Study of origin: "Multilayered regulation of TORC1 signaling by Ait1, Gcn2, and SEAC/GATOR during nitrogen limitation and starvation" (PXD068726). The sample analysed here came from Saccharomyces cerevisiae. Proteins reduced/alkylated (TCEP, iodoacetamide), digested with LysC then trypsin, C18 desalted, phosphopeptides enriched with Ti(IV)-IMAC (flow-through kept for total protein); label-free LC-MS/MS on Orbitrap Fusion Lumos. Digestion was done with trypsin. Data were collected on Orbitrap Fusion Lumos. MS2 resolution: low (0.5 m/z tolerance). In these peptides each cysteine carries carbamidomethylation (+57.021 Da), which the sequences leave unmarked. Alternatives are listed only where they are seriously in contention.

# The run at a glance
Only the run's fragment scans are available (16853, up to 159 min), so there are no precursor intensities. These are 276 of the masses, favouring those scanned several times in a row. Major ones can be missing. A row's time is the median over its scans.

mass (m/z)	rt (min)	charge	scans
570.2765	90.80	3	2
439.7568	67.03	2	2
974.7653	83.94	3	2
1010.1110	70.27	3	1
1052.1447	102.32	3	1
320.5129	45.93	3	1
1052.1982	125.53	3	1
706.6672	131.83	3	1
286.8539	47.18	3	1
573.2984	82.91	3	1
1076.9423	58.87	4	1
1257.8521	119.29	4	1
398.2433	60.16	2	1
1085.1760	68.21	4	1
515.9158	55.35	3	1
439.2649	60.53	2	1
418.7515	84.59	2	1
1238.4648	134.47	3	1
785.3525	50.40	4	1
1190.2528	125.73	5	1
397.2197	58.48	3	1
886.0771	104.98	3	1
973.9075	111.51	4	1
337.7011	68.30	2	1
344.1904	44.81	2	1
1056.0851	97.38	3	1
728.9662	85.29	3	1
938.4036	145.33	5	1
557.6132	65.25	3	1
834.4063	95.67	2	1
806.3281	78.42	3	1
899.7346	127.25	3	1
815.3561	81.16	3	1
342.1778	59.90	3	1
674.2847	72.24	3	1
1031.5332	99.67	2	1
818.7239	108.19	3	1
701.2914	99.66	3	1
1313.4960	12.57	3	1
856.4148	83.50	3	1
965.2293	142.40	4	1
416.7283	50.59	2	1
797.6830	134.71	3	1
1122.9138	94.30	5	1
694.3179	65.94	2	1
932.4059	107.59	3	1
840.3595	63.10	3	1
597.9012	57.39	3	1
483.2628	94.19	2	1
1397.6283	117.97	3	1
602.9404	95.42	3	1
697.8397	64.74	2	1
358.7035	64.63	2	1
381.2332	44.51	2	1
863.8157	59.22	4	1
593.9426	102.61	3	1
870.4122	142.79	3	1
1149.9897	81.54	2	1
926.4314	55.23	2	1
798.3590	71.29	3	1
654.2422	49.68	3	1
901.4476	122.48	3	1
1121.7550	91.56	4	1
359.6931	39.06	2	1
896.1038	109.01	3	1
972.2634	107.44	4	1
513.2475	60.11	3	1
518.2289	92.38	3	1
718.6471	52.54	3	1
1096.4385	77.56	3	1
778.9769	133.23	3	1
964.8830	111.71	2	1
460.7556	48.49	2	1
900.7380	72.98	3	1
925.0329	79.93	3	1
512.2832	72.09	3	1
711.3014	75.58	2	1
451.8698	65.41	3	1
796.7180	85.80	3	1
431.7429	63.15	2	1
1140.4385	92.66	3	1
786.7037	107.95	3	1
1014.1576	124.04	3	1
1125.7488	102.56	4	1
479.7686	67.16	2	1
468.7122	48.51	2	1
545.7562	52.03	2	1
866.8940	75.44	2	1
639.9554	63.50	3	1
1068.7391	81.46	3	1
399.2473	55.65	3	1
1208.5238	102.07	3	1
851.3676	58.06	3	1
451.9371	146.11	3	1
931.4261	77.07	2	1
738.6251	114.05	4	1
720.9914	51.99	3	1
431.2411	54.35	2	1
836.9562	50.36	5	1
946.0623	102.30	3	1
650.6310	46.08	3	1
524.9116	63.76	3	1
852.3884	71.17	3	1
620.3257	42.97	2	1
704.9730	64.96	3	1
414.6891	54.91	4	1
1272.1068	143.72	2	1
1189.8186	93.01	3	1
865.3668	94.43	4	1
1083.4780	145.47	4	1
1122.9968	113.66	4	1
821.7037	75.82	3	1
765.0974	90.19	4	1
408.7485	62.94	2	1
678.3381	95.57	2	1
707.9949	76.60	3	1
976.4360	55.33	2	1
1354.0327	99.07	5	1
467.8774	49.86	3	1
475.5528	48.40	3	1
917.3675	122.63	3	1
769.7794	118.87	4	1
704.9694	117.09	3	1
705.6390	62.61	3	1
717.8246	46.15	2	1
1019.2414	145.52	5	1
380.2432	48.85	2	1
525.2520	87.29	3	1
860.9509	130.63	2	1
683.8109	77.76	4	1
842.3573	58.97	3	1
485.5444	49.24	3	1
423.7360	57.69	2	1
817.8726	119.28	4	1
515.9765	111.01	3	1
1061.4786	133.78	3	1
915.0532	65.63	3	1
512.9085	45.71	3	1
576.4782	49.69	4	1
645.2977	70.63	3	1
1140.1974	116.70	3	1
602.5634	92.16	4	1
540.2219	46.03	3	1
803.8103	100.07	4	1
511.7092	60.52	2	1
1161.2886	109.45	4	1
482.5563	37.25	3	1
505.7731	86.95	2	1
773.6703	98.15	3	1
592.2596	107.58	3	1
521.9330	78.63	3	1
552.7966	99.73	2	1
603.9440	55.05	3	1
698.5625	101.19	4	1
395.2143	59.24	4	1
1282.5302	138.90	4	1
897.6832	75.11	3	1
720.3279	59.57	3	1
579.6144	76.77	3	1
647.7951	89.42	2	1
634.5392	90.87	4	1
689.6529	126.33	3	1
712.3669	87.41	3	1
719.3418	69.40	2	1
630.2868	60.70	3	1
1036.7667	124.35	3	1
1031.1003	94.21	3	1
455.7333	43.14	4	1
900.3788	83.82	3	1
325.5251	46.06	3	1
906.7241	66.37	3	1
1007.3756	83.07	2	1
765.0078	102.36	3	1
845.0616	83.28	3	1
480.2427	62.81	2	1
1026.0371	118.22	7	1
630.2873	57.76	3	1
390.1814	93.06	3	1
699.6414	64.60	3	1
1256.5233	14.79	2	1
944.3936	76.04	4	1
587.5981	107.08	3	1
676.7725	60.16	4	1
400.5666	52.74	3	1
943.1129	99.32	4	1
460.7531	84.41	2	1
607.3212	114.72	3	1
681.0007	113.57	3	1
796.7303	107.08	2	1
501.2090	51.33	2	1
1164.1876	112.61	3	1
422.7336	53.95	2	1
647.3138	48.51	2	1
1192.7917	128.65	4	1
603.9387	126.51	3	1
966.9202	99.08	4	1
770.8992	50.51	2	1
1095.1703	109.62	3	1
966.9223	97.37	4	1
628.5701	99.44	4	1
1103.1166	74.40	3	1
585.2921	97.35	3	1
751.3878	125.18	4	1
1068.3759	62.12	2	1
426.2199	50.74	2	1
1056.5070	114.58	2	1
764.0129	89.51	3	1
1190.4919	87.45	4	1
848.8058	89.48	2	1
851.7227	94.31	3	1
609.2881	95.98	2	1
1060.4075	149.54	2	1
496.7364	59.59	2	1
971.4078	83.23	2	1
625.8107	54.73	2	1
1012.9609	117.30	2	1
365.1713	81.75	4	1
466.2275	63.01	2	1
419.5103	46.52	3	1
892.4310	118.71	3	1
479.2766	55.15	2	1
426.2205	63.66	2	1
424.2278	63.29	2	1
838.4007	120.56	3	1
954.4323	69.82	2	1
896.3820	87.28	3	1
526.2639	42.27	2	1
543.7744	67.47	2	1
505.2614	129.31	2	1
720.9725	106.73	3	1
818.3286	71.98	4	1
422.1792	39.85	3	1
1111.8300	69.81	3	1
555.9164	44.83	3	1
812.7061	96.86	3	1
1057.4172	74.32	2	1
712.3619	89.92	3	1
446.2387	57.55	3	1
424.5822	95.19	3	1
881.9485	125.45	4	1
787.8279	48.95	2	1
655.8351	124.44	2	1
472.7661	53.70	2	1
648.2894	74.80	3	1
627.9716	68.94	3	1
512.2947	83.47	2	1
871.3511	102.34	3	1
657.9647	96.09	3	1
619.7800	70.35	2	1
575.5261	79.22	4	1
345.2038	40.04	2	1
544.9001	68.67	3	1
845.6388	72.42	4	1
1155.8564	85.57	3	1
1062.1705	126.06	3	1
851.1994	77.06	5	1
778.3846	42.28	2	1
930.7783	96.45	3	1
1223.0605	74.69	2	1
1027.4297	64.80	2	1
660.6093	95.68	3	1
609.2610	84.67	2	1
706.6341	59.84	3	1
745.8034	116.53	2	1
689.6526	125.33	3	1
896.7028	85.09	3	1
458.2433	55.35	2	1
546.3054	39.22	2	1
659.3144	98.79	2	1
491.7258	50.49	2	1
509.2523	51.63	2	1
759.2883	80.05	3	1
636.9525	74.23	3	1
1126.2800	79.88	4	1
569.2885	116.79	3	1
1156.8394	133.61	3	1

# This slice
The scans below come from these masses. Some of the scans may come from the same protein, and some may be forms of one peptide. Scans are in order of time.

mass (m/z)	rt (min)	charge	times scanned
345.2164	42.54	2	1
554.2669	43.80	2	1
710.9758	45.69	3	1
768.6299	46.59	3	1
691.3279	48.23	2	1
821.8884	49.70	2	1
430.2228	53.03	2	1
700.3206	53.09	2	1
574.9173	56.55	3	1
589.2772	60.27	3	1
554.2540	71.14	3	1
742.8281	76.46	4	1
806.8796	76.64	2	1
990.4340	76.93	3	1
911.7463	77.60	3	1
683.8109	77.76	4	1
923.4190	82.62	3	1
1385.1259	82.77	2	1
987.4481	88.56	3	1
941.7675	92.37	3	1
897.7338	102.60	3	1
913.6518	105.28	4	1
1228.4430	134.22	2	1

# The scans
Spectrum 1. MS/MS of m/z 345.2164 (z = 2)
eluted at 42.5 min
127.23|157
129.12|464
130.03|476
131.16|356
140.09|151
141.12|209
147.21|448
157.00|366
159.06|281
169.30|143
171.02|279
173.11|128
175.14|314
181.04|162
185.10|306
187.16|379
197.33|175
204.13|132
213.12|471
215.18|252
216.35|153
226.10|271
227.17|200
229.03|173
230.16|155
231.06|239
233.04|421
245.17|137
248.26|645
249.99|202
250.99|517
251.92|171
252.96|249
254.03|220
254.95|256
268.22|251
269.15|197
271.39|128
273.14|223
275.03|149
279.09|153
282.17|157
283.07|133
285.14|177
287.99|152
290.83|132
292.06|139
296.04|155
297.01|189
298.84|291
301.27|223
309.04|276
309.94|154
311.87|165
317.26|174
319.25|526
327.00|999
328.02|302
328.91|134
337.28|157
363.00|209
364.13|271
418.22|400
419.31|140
Explained peaks:
147.21	y1 +K
248.26	y2 +T
319.25	y3 +A
418.22	y4 +V
159.06	b2 +GT
129.12	y1-18
141.12	b2-18
419.31	y4+i
What it could be: {"GTIVATK": "99%"}
From: Mannose-1-phosphate guanyltransferase (PSA1, P41940)

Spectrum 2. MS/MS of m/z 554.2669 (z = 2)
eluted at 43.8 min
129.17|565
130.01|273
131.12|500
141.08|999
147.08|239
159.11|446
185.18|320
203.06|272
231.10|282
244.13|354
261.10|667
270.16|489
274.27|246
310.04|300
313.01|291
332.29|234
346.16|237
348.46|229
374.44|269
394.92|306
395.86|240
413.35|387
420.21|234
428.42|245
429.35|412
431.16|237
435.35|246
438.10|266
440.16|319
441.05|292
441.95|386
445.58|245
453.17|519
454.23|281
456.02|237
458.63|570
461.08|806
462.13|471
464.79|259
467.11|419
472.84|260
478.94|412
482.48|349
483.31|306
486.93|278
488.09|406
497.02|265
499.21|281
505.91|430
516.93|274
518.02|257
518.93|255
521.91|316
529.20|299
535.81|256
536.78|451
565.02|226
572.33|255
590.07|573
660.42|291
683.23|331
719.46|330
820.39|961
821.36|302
Explained peaks:
147.08	y1 +K
261.10	y2 +N
374.44	y3 +I
461.08	y4 +S
590.07	y5 +E
719.46	y6 +E
820.39	y7 +T
159.11	b2 +GT
129.17	y1-18
572.33	y5-18
141.08	b2-18
270.16	b3-18
131.12	a2
821.36	y7+i
What it could be: {"GTETEESINK": "99%"}
From: Guanylate kinase (GUK1, P15454)

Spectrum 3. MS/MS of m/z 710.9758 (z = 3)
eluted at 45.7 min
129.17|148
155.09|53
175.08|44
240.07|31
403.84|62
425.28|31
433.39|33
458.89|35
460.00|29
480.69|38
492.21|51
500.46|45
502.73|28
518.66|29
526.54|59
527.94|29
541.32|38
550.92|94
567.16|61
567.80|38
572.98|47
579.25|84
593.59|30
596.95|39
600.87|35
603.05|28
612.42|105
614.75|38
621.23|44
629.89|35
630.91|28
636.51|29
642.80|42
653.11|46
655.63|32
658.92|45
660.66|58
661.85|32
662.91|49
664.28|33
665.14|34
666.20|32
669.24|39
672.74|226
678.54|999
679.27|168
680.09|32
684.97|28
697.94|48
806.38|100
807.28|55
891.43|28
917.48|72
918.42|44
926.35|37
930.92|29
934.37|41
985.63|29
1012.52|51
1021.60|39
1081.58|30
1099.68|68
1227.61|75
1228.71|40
Explained peaks:
175.08	y1 +R
492.21	y4 +TSE
621.23	y5 +E
806.38	y7 +KG
934.37	y8 +Q
1021.60	y9 +S
579.25	y15(3+)
1012.52	b9-98
1227.61	b11-98
678.54	precursor-98(3+)
807.28	y7+i
1228.71	b11-98+i
What it could be: {"S[Phospho]LDDRQGEESQKGETSER": "85%", "SLDDRQGEES[Phospho]QKGETSER": "10%"}
Localization is not certain.
From: cAMP-dependent protein kinase type 1 (TPK1, P06244)

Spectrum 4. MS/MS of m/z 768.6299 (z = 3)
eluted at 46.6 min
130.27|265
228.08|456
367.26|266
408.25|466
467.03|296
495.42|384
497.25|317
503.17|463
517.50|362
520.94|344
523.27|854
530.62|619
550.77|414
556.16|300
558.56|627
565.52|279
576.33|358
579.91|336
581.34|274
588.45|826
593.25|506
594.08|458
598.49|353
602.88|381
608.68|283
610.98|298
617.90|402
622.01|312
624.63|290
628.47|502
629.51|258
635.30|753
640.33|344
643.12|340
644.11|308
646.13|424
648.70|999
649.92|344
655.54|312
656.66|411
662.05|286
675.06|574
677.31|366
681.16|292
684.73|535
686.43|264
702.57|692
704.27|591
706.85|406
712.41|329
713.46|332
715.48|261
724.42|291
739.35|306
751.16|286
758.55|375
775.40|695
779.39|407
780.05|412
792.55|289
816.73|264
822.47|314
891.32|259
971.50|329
Explained peaks:
408.25	y3 +M[Oxidation]NK
593.25	y11(2+)
775.40	b6
640.33	b10(2+)
724.42	b12-18(2+)
367.26	a3
523.27	y4 or b4
891.32	y16(2+) or b16(2+)
What it could be: {"KVS[Phospho]QHDNDDCDAAGSTDM[Oxidation]NK": "95%"}
From: Rho-GTPase-activating protein RGD3 (RGD3, P38870)

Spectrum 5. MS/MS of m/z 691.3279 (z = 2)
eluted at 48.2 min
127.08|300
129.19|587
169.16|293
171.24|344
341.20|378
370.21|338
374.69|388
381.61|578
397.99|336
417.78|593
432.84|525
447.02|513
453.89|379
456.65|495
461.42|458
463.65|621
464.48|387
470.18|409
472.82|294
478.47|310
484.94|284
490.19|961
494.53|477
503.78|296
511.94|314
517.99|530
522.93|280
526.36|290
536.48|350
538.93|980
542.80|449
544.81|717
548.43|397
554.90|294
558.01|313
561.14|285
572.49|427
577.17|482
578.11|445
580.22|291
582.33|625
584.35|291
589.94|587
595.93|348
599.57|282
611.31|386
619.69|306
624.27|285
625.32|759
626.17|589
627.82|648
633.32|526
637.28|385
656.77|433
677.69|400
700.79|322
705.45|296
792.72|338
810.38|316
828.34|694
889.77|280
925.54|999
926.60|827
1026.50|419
Explained peaks:
828.34	y7
925.54	y8 +P
What it could be: {"TSST[Phospho]PTTPERPK": "65%", "T[Phospho]SSTPTTPERPK": "10%", "TSS[Phospho]TPTTPERPK": "5%"}
Localization is not certain.
From: Rho-GTPase-activating protein RGD3 (RGD3, P38870), if the peptide is right

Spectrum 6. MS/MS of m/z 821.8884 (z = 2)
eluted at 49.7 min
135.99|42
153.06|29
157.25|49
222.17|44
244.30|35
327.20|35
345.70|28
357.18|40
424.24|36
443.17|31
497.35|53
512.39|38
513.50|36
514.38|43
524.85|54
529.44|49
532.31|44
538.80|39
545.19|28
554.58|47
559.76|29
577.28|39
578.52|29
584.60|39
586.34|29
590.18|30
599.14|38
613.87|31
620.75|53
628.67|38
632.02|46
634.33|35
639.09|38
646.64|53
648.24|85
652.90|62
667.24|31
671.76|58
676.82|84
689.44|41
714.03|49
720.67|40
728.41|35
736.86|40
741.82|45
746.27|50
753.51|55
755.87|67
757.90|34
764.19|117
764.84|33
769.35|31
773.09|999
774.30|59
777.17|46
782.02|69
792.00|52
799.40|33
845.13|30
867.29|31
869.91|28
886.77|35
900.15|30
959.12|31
Explained peaks:
357.18	b3 +SRI
689.44	b7
514.38	b5-17
773.09	precursor-98(2+)
What it could be: {"SRISSAST[Phospho]PQTSQGR": "50%", "SRISS[Phospho]ASTPQTSQGR": "15%", "SRIS[Phospho]SASTPQTSQGR": "10%", "SRISSAS[Phospho]TPQTSQGR": "10%"}
Localization is not certain.
From: LAS seventeen-binding protein 3 (LSB3, P43603)

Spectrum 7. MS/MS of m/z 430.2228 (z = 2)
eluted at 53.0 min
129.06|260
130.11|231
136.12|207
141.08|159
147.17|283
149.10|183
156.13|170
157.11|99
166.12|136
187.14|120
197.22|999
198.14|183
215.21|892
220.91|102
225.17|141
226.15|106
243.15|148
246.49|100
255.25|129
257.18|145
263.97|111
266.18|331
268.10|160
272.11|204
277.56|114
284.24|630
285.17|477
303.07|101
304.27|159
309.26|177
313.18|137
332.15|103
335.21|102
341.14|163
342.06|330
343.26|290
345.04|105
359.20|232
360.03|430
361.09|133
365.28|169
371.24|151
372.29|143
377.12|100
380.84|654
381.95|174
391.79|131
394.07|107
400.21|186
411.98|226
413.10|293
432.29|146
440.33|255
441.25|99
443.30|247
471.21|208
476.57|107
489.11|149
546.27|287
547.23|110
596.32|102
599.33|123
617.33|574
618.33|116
Explained peaks:
147.17	y1 +K
284.24	y2 +H
546.27	y4 +DF
617.33	y5 +A
243.15	b2 +EL
266.18	y2-18
225.17	b2-18
215.21	a2
547.23	y4+i
618.33	y5+i
What it could be: {"ELADFHK": "75%"}
From: Mannose-1-phosphate guanyltransferase (PSA1, P41940), if the peptide is right

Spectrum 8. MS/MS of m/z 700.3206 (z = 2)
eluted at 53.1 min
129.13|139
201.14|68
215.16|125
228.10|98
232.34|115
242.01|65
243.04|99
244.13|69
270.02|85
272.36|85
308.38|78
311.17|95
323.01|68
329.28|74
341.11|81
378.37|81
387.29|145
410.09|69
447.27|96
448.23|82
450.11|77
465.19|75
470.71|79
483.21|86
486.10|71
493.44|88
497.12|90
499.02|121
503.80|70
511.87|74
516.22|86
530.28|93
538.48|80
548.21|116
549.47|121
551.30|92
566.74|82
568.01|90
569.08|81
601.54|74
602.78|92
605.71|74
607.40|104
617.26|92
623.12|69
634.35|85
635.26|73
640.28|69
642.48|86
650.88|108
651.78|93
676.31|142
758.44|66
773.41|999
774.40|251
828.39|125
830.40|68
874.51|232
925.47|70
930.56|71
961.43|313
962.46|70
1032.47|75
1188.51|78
Explained peaks:
232.34	y2 +GR
447.27	y4 +SQ
548.21	y5 +T
676.31	y6 +Q
773.41	y7 +P
387.29	y7(2+)
874.51	y8 +T
961.43	y9 +S
1032.47	y10 +A
201.14	b2 +IS
215.16	y2-17
530.28	y5-18
551.30	y11-98(2+)
1188.51	y12-98
270.02	b3-98
341.11	b4-98
925.47	a9
774.40	y7+i
962.46	y9+i
What it could be: {"ISS[Phospho]ASTPQTSQGR": "95%", "IS[Phospho]SASTPQTSQGR": "5%"}
Localization is not certain.
From: LAS seventeen-binding protein 3 (LSB3, P43603)

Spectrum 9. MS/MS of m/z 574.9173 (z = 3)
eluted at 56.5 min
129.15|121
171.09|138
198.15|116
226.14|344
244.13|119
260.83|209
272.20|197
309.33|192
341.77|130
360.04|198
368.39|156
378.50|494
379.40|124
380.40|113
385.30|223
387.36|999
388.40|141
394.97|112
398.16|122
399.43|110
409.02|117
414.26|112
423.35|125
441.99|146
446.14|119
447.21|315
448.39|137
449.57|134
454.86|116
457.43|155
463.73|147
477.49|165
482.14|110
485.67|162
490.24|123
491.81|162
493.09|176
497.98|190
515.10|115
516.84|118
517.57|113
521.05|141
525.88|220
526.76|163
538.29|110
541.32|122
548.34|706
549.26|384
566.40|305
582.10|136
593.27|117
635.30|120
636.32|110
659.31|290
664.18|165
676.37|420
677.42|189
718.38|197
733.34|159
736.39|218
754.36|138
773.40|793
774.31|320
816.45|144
Explained peaks:
447.21	y4
548.34	y5 +T
676.37	y6 +Q
773.40	y7 +P
387.36	y7(2+)
244.13	b2 +SR
341.77	b6(2+)
385.30	b7(2+) +S
659.31	y6-17
226.14	b2-18
593.27	b5-18
677.42	y6+i
774.31	y7+i
What it could be: {"SRIS[Phospho]SAST[Phospho]PQTSQGR": "25%", "SRIS[Phospho]S[Phospho]ASTPQTSQGR": "15%", "SRISS[Phospho]AST[Phospho]PQTSQGR": "10%", "S[Phospho]RISSAST[Phospho]PQTSQGR": "10%"}
Localization is not certain.
From: LAS seventeen-binding protein 3 (LSB3, P43603), if the peptide is right

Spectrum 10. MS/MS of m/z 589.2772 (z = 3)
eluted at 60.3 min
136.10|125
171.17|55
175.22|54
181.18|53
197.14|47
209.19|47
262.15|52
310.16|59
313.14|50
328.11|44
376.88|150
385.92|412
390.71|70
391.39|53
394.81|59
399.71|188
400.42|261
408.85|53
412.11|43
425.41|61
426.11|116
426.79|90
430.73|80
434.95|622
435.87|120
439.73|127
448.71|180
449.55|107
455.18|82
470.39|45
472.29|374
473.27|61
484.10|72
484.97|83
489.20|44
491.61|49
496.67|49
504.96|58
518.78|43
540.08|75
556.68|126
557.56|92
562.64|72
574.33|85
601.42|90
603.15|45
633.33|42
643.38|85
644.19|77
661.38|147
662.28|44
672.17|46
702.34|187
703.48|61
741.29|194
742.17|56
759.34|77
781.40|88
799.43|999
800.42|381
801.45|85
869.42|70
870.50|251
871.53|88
Explained peaks:
175.22	y1 +R
262.15	y2 +S
472.29	y4 +PI
601.42	y5 +E
702.34	y6 +T
799.43	y7 +P
400.42	y7(2+)
870.50	y8 +A
672.17	b5
759.34	b6 +S
448.71	b7(2+) +H
455.18	y4-17
781.40	y7-18
313.14	b3-98
661.38	b6-98
741.29	b6-18
439.73	b7-18(2+)
869.42	b8-98
574.33	b5-98 or b10-18(2+)
556.68	precursor-98(3+)
473.27	y4+i
662.28	b6-98+i
703.48	y6+i
800.42	y7+i
871.53	y8+i
What it could be: {"RS[Phospho]SFNSHAPTEPISR": "55%", "RSS[Phospho]FNSHAPTEPISR": "40%"}
Localization is not certain.
From: Transcriptional regulatory protein TOD6 (TOD6, P34219)

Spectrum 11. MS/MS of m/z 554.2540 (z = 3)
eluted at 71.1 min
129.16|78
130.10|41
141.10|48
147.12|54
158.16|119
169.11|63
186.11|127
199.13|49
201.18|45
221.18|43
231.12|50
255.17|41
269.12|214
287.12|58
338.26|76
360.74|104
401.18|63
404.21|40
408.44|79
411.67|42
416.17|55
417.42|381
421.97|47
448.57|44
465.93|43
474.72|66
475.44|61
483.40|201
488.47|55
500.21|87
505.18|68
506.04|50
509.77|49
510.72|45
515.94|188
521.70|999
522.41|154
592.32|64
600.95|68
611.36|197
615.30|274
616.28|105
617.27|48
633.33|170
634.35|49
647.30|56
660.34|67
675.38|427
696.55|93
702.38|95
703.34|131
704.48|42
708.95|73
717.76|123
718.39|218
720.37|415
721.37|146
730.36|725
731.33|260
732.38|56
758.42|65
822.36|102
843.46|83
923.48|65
Explained peaks:
147.12	y1 +K
500.21	b4
615.30	b5 +D
730.36	b6 +D
843.46	b7 +L
600.95	b10(2+) +SNR
129.16	y1-18
633.33	y5-98
720.37	y6-98
360.74	y6-98(2+)
417.42	y7-98(2+)
474.72	y8-98(2+)
255.17	b2-17
708.95	b12-98(2+)
521.70	precursor-98(3+)
616.28	b5+i
634.35	y5-98+i
721.37	y6-98+i
What it could be: {"DREVDDLSNRFS[Phospho]K": "98%"}
From: LAS seventeen-binding protein 3 (LSB3, P43603)

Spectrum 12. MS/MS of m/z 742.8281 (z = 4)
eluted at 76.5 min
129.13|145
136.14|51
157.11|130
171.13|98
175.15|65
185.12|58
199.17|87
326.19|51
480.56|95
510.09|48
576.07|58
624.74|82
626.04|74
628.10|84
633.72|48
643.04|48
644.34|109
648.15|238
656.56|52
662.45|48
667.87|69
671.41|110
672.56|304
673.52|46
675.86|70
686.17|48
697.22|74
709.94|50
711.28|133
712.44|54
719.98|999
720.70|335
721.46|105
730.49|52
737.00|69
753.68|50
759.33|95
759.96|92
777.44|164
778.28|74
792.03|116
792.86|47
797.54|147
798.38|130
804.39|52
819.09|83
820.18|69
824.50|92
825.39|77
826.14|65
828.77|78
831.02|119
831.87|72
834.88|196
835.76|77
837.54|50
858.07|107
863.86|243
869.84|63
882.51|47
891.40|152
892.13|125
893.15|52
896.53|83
Explained peaks:
175.15	y1 +R
628.10	y11(2+)
671.41	y12(2+) +S
719.98	y13(2+) +P
777.44	y14(2+) +D
834.88	y15(2+) +D
891.40	y16(2+) +L
896.53	y25(3+)
185.12	b2 +LA
858.07	b17(2+)
837.54	b18-98(2+)
157.11	a2 or y1-18
136.14	imm Y
What it could be: {"LAPTNS[Phospho]GGS[Phospho]GGKLDDPSGASSYYASHRR": "45%", "LAPT[Phospho]NSGGS[Phospho]GGKLDDPSGASSYYASHRR": "30%", "LAPT[Phospho]NS[Phospho]GGSGGKLDDPSGASSYYASHRR": "25%"}
Localization is not certain.
From: LAS seventeen-binding protein 3 (LSB3, P43603)

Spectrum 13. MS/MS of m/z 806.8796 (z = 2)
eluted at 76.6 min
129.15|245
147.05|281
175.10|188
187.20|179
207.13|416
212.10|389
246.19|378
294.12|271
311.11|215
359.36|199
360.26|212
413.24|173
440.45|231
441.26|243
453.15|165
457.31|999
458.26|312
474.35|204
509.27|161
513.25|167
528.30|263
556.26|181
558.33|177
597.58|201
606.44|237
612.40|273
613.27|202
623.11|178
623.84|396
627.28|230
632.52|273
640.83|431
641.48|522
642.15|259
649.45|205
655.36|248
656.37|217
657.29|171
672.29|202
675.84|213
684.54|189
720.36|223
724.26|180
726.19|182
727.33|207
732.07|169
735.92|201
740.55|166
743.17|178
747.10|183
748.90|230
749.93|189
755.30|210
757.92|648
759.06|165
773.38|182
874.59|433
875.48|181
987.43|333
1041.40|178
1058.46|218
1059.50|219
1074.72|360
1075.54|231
Explained peaks:
147.05	y1 +K
246.19	y2 +V
360.26	y3 +N
457.31	y4 +P
558.33	y5 +T
672.29	y6 +N
773.38	y7 +T
874.59	y8 +T
987.43	y9 +I
1074.72	y10 +S
606.44	y11(2+) +H
129.15	y1-18
655.36	y6-17
640.83	y12-98(2+)
441.26	b4-98
528.30	b5-98
1058.46	b10-98
207.13	a2
757.92	precursor-98(2+)
458.26	y4+i
875.48	y8+i
1075.54	y10+i
What it could be: {"SFS[Phospho]HSITTNTPNVK": "55%", "S[Phospho]FSHSITTNTPNVK": "40%"}
Localization is not certain.
From: Transcriptional regulatory protein TOD6 (TOD6, P34219)

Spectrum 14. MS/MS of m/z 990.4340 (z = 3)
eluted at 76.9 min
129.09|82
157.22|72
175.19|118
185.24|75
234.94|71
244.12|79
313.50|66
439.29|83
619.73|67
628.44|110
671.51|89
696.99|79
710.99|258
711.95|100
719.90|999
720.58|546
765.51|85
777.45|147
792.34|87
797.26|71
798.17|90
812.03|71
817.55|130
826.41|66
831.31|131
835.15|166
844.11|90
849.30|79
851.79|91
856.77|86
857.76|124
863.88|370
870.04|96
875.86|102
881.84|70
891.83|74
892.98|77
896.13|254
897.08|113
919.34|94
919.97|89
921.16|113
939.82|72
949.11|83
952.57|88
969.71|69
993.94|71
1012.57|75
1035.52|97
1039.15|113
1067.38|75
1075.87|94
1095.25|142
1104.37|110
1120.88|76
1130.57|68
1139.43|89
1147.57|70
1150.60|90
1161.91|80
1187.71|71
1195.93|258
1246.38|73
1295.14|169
Explained peaks:
175.19	y1 +R
234.94	y3(2+) +HR
952.57	y7
671.51	y12(2+)
719.90	y13(2+) +P
777.45	y14(2+) +D
835.15	y15(2+) +D
1012.57	y19(2+)
798.17	y23(3+)
185.24	b2 +LA
857.76	b17(2+)
1147.57	y23-98(2+)
1295.14	y25-98(2+)
863.88	y25-98(3+)
What it could be: {"LAPT[Phospho]NSGGS[Phospho]GGKLDDPSGASSYYASHRR at M+1": "45%", "LAPT[Phospho]NS[Phospho]GGSGGKLDDPSGASSYYASHRR at M+1": "25%", "LAPTNS[Phospho]GGS[Phospho]GGKLDDPSGASSYYASHRR at M+1": "20%"}
Localization is not certain.
From: LAS seventeen-binding protein 3 (LSB3, P43603)

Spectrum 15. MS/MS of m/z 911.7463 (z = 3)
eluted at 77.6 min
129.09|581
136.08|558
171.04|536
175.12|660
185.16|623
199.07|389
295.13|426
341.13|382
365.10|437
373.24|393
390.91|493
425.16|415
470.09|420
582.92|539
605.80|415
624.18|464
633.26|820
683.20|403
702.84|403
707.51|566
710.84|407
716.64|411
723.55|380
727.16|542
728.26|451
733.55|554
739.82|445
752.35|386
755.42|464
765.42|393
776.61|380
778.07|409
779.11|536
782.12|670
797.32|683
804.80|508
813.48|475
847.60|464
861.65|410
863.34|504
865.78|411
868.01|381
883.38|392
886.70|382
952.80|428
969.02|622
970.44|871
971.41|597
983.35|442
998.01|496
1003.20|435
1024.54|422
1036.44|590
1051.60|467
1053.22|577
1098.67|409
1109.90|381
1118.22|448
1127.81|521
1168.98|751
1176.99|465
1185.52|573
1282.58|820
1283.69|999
Explained peaks:
175.12	y1 +R
633.26	y5
883.38	y7 +SY
970.44	y8 +S
1185.52	y11 +SGA
1282.58	y12 +P
813.48	y15(2+) +LDD
185.16	b2 +LA
969.02	b21(2+)
136.08	imm Y
971.41	y8+i
What it could be: {"LAPTNSGGS[Phospho]GGKLDDPSGASSYYASHR at M+1": "45%", "LAPTNS[Phospho]GGSGGKLDDPSGASSYYASHR at M+1": "35%", "LAPT[Phospho]NSGGSGGKLDDPSGASSYYASHR at M+1": "10%", "LAPTNSGGSGGKLDDPS[Phospho]GASSYYASHR at M+1": "5%"}
Localization is not certain.
From: LAS seventeen-binding protein 3 (LSB3, P43603)

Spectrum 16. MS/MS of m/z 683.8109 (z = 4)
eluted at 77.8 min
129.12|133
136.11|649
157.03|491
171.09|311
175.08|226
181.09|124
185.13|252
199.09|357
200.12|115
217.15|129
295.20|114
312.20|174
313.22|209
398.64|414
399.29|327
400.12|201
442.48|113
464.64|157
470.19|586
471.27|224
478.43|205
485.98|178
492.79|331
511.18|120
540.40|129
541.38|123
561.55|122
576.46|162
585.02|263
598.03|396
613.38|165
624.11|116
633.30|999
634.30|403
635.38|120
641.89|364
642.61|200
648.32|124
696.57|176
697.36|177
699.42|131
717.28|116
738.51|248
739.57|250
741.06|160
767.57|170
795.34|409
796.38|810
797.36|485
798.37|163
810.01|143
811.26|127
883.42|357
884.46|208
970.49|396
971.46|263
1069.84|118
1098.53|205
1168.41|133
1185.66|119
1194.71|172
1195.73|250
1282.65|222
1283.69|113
Explained peaks:
175.08	y1 +R
312.20	y2 +H
399.29	y3 +S
470.19	y4 +A
633.30	y5 +Y
796.38	y6 +Y
398.64	y6(2+)
883.42	y7 +S
442.48	y7(2+)
970.49	y8 +S
485.98	y8(2+)
1098.53	y10 +GA
1185.66	y11 +S
1282.65	y12 +P
641.89	y12(2+)
699.42	y13(2+) +D
185.13	b2 +LA
295.20	y2-17
157.03	a2 or y1-18
136.11	imm Y
471.27	y4+i
634.30	y5+i
797.36	y6+i
884.46	y7+i
971.46	y8+i
1283.69	y12+i
What it could be: {"LAPTNSGGS[Phospho]GGKLDDPSGASSYYASHR": "40%", "LAPTNS[Phospho]GGSGGKLDDPSGASSYYASHR": "35%", "LAPT[Phospho]NSGGSGGKLDDPSGASSYYASHR": "20%"}
Localization is not certain.
From: LAS seventeen-binding protein 3 (LSB3, P43603)

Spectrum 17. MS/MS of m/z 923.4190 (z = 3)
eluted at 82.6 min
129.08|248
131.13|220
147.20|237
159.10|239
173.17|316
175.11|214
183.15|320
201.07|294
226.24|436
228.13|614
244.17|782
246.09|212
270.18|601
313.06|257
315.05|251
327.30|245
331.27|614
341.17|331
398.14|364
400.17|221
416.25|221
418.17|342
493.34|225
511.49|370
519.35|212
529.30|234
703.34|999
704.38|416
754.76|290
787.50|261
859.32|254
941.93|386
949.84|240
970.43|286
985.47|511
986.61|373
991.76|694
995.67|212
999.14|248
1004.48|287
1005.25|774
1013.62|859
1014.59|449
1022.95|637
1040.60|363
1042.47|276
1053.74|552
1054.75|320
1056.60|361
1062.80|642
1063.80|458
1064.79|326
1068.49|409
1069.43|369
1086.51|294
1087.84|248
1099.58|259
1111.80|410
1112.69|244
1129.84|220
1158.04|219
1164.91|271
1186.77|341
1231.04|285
Explained peaks:
147.20	y1 +K
244.17	y2 +P
331.27	y3 +S
418.17	y4 +S
519.35	y5 +T
703.34	y7 +PS
1068.49	y10 +PTS[Phospho]
999.14	y18(2+)
1111.80	y20(2+) +PQ
201.07	b2 +IS
1040.60	b10
129.08	y1-18
226.24	y2-18
400.17	y4-18
970.43	y10-98
183.15	b2-18
270.18	b3-18
341.17	b4-18
529.30	b6-18
173.17	a2
949.84	b18(2+) or y18-98(2+)
1062.80	y19(2+) or y20-98(2+)
704.38	y7+i
What it could be: {"ISSASTPQT[Phospho]SQGRFTAPTS[Phospho]PSTSSPK": "25%", "ISSAST[Phospho]PQTSQGRFTAPTS[Phospho]PSTSSPK": "15%", "ISS[Phospho]ASTPQTSQGRFTAPTS[Phospho]PSTSSPK": "10%", "ISSASTPQTS[Phospho]QGRFTAPTS[Phospho]PSTSSPK": "5%"}
Localization is not certain.
From: LAS seventeen-binding protein 3 (LSB3, P43603), if the peptide is right

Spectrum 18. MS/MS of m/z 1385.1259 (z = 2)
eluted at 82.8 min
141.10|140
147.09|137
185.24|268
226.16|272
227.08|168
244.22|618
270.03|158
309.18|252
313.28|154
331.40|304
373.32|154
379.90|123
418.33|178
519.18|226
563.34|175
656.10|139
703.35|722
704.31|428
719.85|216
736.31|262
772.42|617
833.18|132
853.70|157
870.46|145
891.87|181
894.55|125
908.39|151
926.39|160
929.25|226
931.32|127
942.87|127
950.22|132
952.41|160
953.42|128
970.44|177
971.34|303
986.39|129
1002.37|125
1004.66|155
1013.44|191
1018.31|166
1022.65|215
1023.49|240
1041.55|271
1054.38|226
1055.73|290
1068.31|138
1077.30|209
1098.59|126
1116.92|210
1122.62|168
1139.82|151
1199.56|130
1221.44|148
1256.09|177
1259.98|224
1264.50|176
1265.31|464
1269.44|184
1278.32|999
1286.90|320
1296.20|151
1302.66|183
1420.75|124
Explained peaks:
147.09	y1 +K
244.22	y2 +P
331.40	y3 +S
418.33	y4 +S
519.18	y5 +T
703.35	y7 +PS
870.46	y8 +S[Phospho]
971.34	y9 +T
1068.31	y10 +P
908.39	y17(2+)
226.16	y2-18
970.44	y10-98
1041.55	y11-98
270.03	b3-98
772.42	y8-98 or y14(2+)
704.31	y7+i
What it could be: {"ISS[Phospho]ASTPQTSQGRFTAPTS[Phospho]PSTSSPK at M+1": "20%", "ISSASTPQT[Phospho]SQGRFTAPTS[Phospho]PSTSSPK at M+1": "15%", "ISSAST[Phospho]PQTSQGRFTAPTS[Phospho]PSTSSPK at M+1": "15%", "ISSASTPQTS[Phospho]QGRFTAPTS[Phospho]PSTSSPK at M+1": "10%"}
Localization is not certain.
From: LAS seventeen-binding protein 3 (LSB3, P43603), if the peptide is right

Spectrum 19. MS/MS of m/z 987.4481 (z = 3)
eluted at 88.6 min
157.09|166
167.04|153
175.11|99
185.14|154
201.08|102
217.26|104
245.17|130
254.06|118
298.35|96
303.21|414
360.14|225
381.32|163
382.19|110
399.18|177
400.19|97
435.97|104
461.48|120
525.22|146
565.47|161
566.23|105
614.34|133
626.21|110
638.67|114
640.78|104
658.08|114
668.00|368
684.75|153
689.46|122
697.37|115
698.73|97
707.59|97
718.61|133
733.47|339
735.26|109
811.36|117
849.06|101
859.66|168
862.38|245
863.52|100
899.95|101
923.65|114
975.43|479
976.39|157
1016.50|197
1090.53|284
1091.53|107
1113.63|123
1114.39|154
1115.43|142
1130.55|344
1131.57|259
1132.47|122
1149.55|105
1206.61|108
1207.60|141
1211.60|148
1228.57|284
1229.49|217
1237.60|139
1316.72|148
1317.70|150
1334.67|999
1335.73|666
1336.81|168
Explained peaks:
303.21	y2 +RK
733.47	y6
862.38	y7 +E
975.43	y8 +I
1090.53	y9 +D
1237.60	y10 +F
1334.67	y11 +P
668.00	y11(2+)
811.36	b7
1114.39	b10 +SSE
1228.57	b11 +N
525.22	b5-98
1016.50	b10-98
1130.55	b11-98
614.34	b12-98(2+)
658.08	b13-98(2+)
863.52	y7+i
976.39	y8+i
1091.53	y9+i
1131.57	b11-98+i
1229.49	b11+i
1335.73	y11+i
What it could be: {"NRANS[Phospho]STSSENPSLTPFDIESNNDRK": "45%", "NRANSS[Phospho]TSSENPSLTPFDIESNNDRK": "20%", "NRANSST[Phospho]SSENPSLTPFDIESNNDRK": "15%", "NRANSSTS[Phospho]SENPSLTPFDIESNNDRK": "10%"}
Localization is not certain.
From: Heat shock transcription factor (HSF1, P10961)

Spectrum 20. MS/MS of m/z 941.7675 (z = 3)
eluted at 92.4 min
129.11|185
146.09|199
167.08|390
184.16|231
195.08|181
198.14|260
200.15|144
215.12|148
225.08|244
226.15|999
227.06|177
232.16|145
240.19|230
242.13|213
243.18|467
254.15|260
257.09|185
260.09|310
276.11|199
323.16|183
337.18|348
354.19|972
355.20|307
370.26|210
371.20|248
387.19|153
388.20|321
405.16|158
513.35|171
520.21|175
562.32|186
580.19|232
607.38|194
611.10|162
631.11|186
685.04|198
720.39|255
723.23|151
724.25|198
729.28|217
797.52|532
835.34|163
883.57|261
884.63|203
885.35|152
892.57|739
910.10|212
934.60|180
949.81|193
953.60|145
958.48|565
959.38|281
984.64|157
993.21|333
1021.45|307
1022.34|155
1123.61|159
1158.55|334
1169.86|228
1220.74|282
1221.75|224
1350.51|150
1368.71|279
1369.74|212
Explained peaks:
276.11	y2 +EK
405.16	y3 +E
520.21	y4 +D
720.39	y6 +LS
835.34	y7 +D
934.60	y8 +V
1021.45	y9 +S
1158.55	y10 +H
1368.71	y12 +PI
685.04	y12(2+)
797.52	y14(2+) +PQ
910.10	y16(2+) +PQ
260.09	b2 +QM
388.20	b3 +Q
129.11	y1-18
387.19	y3-18
984.64	y17-18(2+)
242.13	b2-18
370.26	b3-18
724.25	b6-17
232.16	a2
243.18	b4(2+) or b2-17
371.20	b3-17 or b6(2+)
607.38	y5 or y16(3+)
993.21	y18-98(2+) or y17(2+)
1169.86	y21-98(2+) or y20(2+)
1022.34	y9+i
1369.74	y12+i
What it could be: {"QMQPQQPS[Phospho]PQPQPIHSVDLSDEEK": "99%"}
From: Vacuolar protein sorting-associated protein 27 (VPS27, P40343)

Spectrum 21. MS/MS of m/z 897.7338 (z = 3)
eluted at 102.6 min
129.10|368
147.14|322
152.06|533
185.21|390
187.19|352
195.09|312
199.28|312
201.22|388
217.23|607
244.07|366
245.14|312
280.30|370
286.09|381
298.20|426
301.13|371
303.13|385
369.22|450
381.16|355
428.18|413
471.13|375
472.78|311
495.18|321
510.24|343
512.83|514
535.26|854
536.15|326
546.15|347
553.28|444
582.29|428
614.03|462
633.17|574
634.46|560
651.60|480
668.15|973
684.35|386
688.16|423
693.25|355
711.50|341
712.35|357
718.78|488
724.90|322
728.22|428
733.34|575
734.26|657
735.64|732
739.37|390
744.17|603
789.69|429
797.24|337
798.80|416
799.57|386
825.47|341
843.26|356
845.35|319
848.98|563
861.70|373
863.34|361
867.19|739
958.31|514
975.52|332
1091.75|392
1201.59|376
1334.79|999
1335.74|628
Explained peaks:
147.14	y1 +K
303.13	y2 +R
733.34	y6
975.52	y8 +IE
1334.79	y11 +PFD
867.19	y15(2+)
958.31	b9
129.10	y1-18
546.15	y14(3+) or y9(2+)
1335.74	y11+i
What it could be: {"ANSS[Phospho]TSSENPSLTPFDIESNNDRK at M+1": "20%", "ANS[Phospho]STSSENPSLTPFDIESNNDRK at M+1": "15%", "ANSST[Phospho]SSENPSLTPFDIESNNDRK at M+1": "10%", "ANSSTS[Phospho]SENPSLTPFDIESNNDRK at M+1": "10%"}
Localization is not certain.
From: Heat shock transcription factor (HSF1, P10961), if the peptide is right

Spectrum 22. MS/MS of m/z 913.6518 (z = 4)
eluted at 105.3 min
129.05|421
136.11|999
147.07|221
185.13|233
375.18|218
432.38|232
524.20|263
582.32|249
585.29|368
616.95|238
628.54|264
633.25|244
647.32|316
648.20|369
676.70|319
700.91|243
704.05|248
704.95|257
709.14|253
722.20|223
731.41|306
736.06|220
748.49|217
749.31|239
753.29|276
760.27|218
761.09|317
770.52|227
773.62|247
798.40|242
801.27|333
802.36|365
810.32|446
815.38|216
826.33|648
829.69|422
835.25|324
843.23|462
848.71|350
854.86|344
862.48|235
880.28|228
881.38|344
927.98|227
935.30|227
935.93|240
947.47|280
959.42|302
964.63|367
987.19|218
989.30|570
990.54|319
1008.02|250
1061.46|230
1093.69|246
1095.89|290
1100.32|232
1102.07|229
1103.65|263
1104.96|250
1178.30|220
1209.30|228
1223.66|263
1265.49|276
Explained peaks:
147.07	y1 +K
585.29	y5
722.20	y6 +H
835.25	y7 +L
964.63	y8 +E
1093.69	y9 +E
647.32	y11(2+) +AE
760.27	y13(2+) +II
1104.96	y27(3+)
826.33	b7
989.30	b8 +Y
1265.49	b10 +LY
633.25	b10(2+)
676.70	b11(2+) +S
129.05	y1-18
947.47	y8-17
935.30	y16-98(2+)
798.40	a7
136.11	imm Y
What it could be: {"KLPEDDQYLYSDDTNS[Phospho]S[Phospho]IIAEEELHHSVDK at M+1": "30%", "KLPEDDQYLYS[Phospho]DDTNS[Phospho]SIIAEEELHHSVDK at M+1": "15%", "KLPEDDQYLYSDDT[Phospho]NS[Phospho]SIIAEEELHHSVDK at M+1": "15%", "KLPEDDQYLYSDDT[Phospho]NSS[Phospho]IIAEEELHHSVDK at M+1": "10%"}
Localization is not certain.
From: Vitamin H transporter (VHT1, P53241), if the peptide is right

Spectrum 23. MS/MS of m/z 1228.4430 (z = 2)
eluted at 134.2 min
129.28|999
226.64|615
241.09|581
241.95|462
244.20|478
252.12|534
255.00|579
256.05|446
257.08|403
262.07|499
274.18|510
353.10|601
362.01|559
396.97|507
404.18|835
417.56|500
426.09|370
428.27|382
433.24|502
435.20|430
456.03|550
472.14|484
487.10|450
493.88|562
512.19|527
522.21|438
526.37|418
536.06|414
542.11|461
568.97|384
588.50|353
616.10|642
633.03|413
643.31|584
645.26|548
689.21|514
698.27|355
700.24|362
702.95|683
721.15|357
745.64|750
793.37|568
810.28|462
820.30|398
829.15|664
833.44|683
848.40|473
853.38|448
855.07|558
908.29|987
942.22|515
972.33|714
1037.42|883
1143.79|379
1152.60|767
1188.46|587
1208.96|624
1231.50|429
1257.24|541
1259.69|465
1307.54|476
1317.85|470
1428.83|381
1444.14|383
Explained peaks: none
What it could be: not identified

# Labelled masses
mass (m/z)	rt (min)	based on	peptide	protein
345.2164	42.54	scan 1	GTIVATK	PSA1
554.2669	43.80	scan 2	GTETEESINK	GUK1
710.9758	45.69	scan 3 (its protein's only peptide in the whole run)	S[Phospho]LDDRQGEESQKGETSER (site uncertain)	TPK1 (rests on one peptide)
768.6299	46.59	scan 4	KVS[Phospho]QHDNDDCDAAGSTDM[Oxidation]NK	RGD3
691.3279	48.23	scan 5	TSST[Phospho]PTTPERPK (uncertain)	RGD3, if the peptide is right
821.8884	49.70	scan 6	SRISSAST[Phospho]PQTSQGR (site uncertain)	LSB3
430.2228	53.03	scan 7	ELADFHK (uncertain)	PSA1, if the peptide is right
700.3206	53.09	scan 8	ISS[Phospho]ASTPQTSQGR (site uncertain)	LSB3
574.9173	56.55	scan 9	SRIS[Phospho]SAST[Phospho]PQTSQGR (only a guess)	LSB3, if the peptide is right
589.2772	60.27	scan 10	RS[Phospho]SFNSHAPTEPISR (site uncertain)	TOD6
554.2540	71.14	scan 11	DREVDDLSNRFS[Phospho]K	LSB3
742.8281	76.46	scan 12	LAPTNS[Phospho]GGS[Phospho]GGKLDDPSGASSYYASHRR (site uncertain)	LSB3
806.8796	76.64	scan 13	SFS[Phospho]HSITTNTPNVK (site uncertain)	TOD6
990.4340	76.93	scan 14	LAPT[Phospho]NSGGS[Phospho]GGKLDDPSGASSYYASHRR at M+1 (site uncertain)	LSB3
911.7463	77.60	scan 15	LAPTNSGGS[Phospho]GGKLDDPSGASSYYASHR at M+1 (site uncertain)	LSB3
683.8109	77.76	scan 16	LAPTNSGGS[Phospho]GGKLDDPSGASSYYASHR (site uncertain)	LSB3
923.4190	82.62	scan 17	ISSASTPQT[Phospho]SQGRFTAPTS[Phospho]PSTSSPK (only a guess)	LSB3, if the peptide is right
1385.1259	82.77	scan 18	ISS[Phospho]ASTPQTSQGRFTAPTS[Phospho]PSTSSPK at M+1 (only a guess)	LSB3, if the peptide is right
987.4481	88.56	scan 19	NRANS[Phospho]STSSENPSLTPFDIESNNDRK (site uncertain)	HSF1
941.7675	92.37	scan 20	QMQPQQPS[Phospho]PQPQPIHSVDLSDEEK	VPS27
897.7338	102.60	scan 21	ANSS[Phospho]TSSENPSLTPFDIESNNDRK at M+1 (only a guess)	HSF1, if the peptide is right
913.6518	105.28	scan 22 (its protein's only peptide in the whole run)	KLPEDDQYLYSDDTNS[Phospho]S[Phospho]IIAEEELHHSVDK at M+1 (only a guess)	VHT1, if the peptide is right (rests on one peptide)
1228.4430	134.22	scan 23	unlabelled	-

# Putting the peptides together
- Scans 6, 8, 11, 12, 14, 15 and 16: 5 peptides of LAS seventeen-binding protein 3 (LSB3, P43603). These scans cover residues 295-322 and 364-391 of its 459 residues. Scans 9, 17 and 18 may belong here too.
- Scans 10 and 13: 2 peptides of Transcriptional regulatory protein TOD6 (TOD6, P34219). These scans cover residues 224-237 and 316-330 of its 525 residues.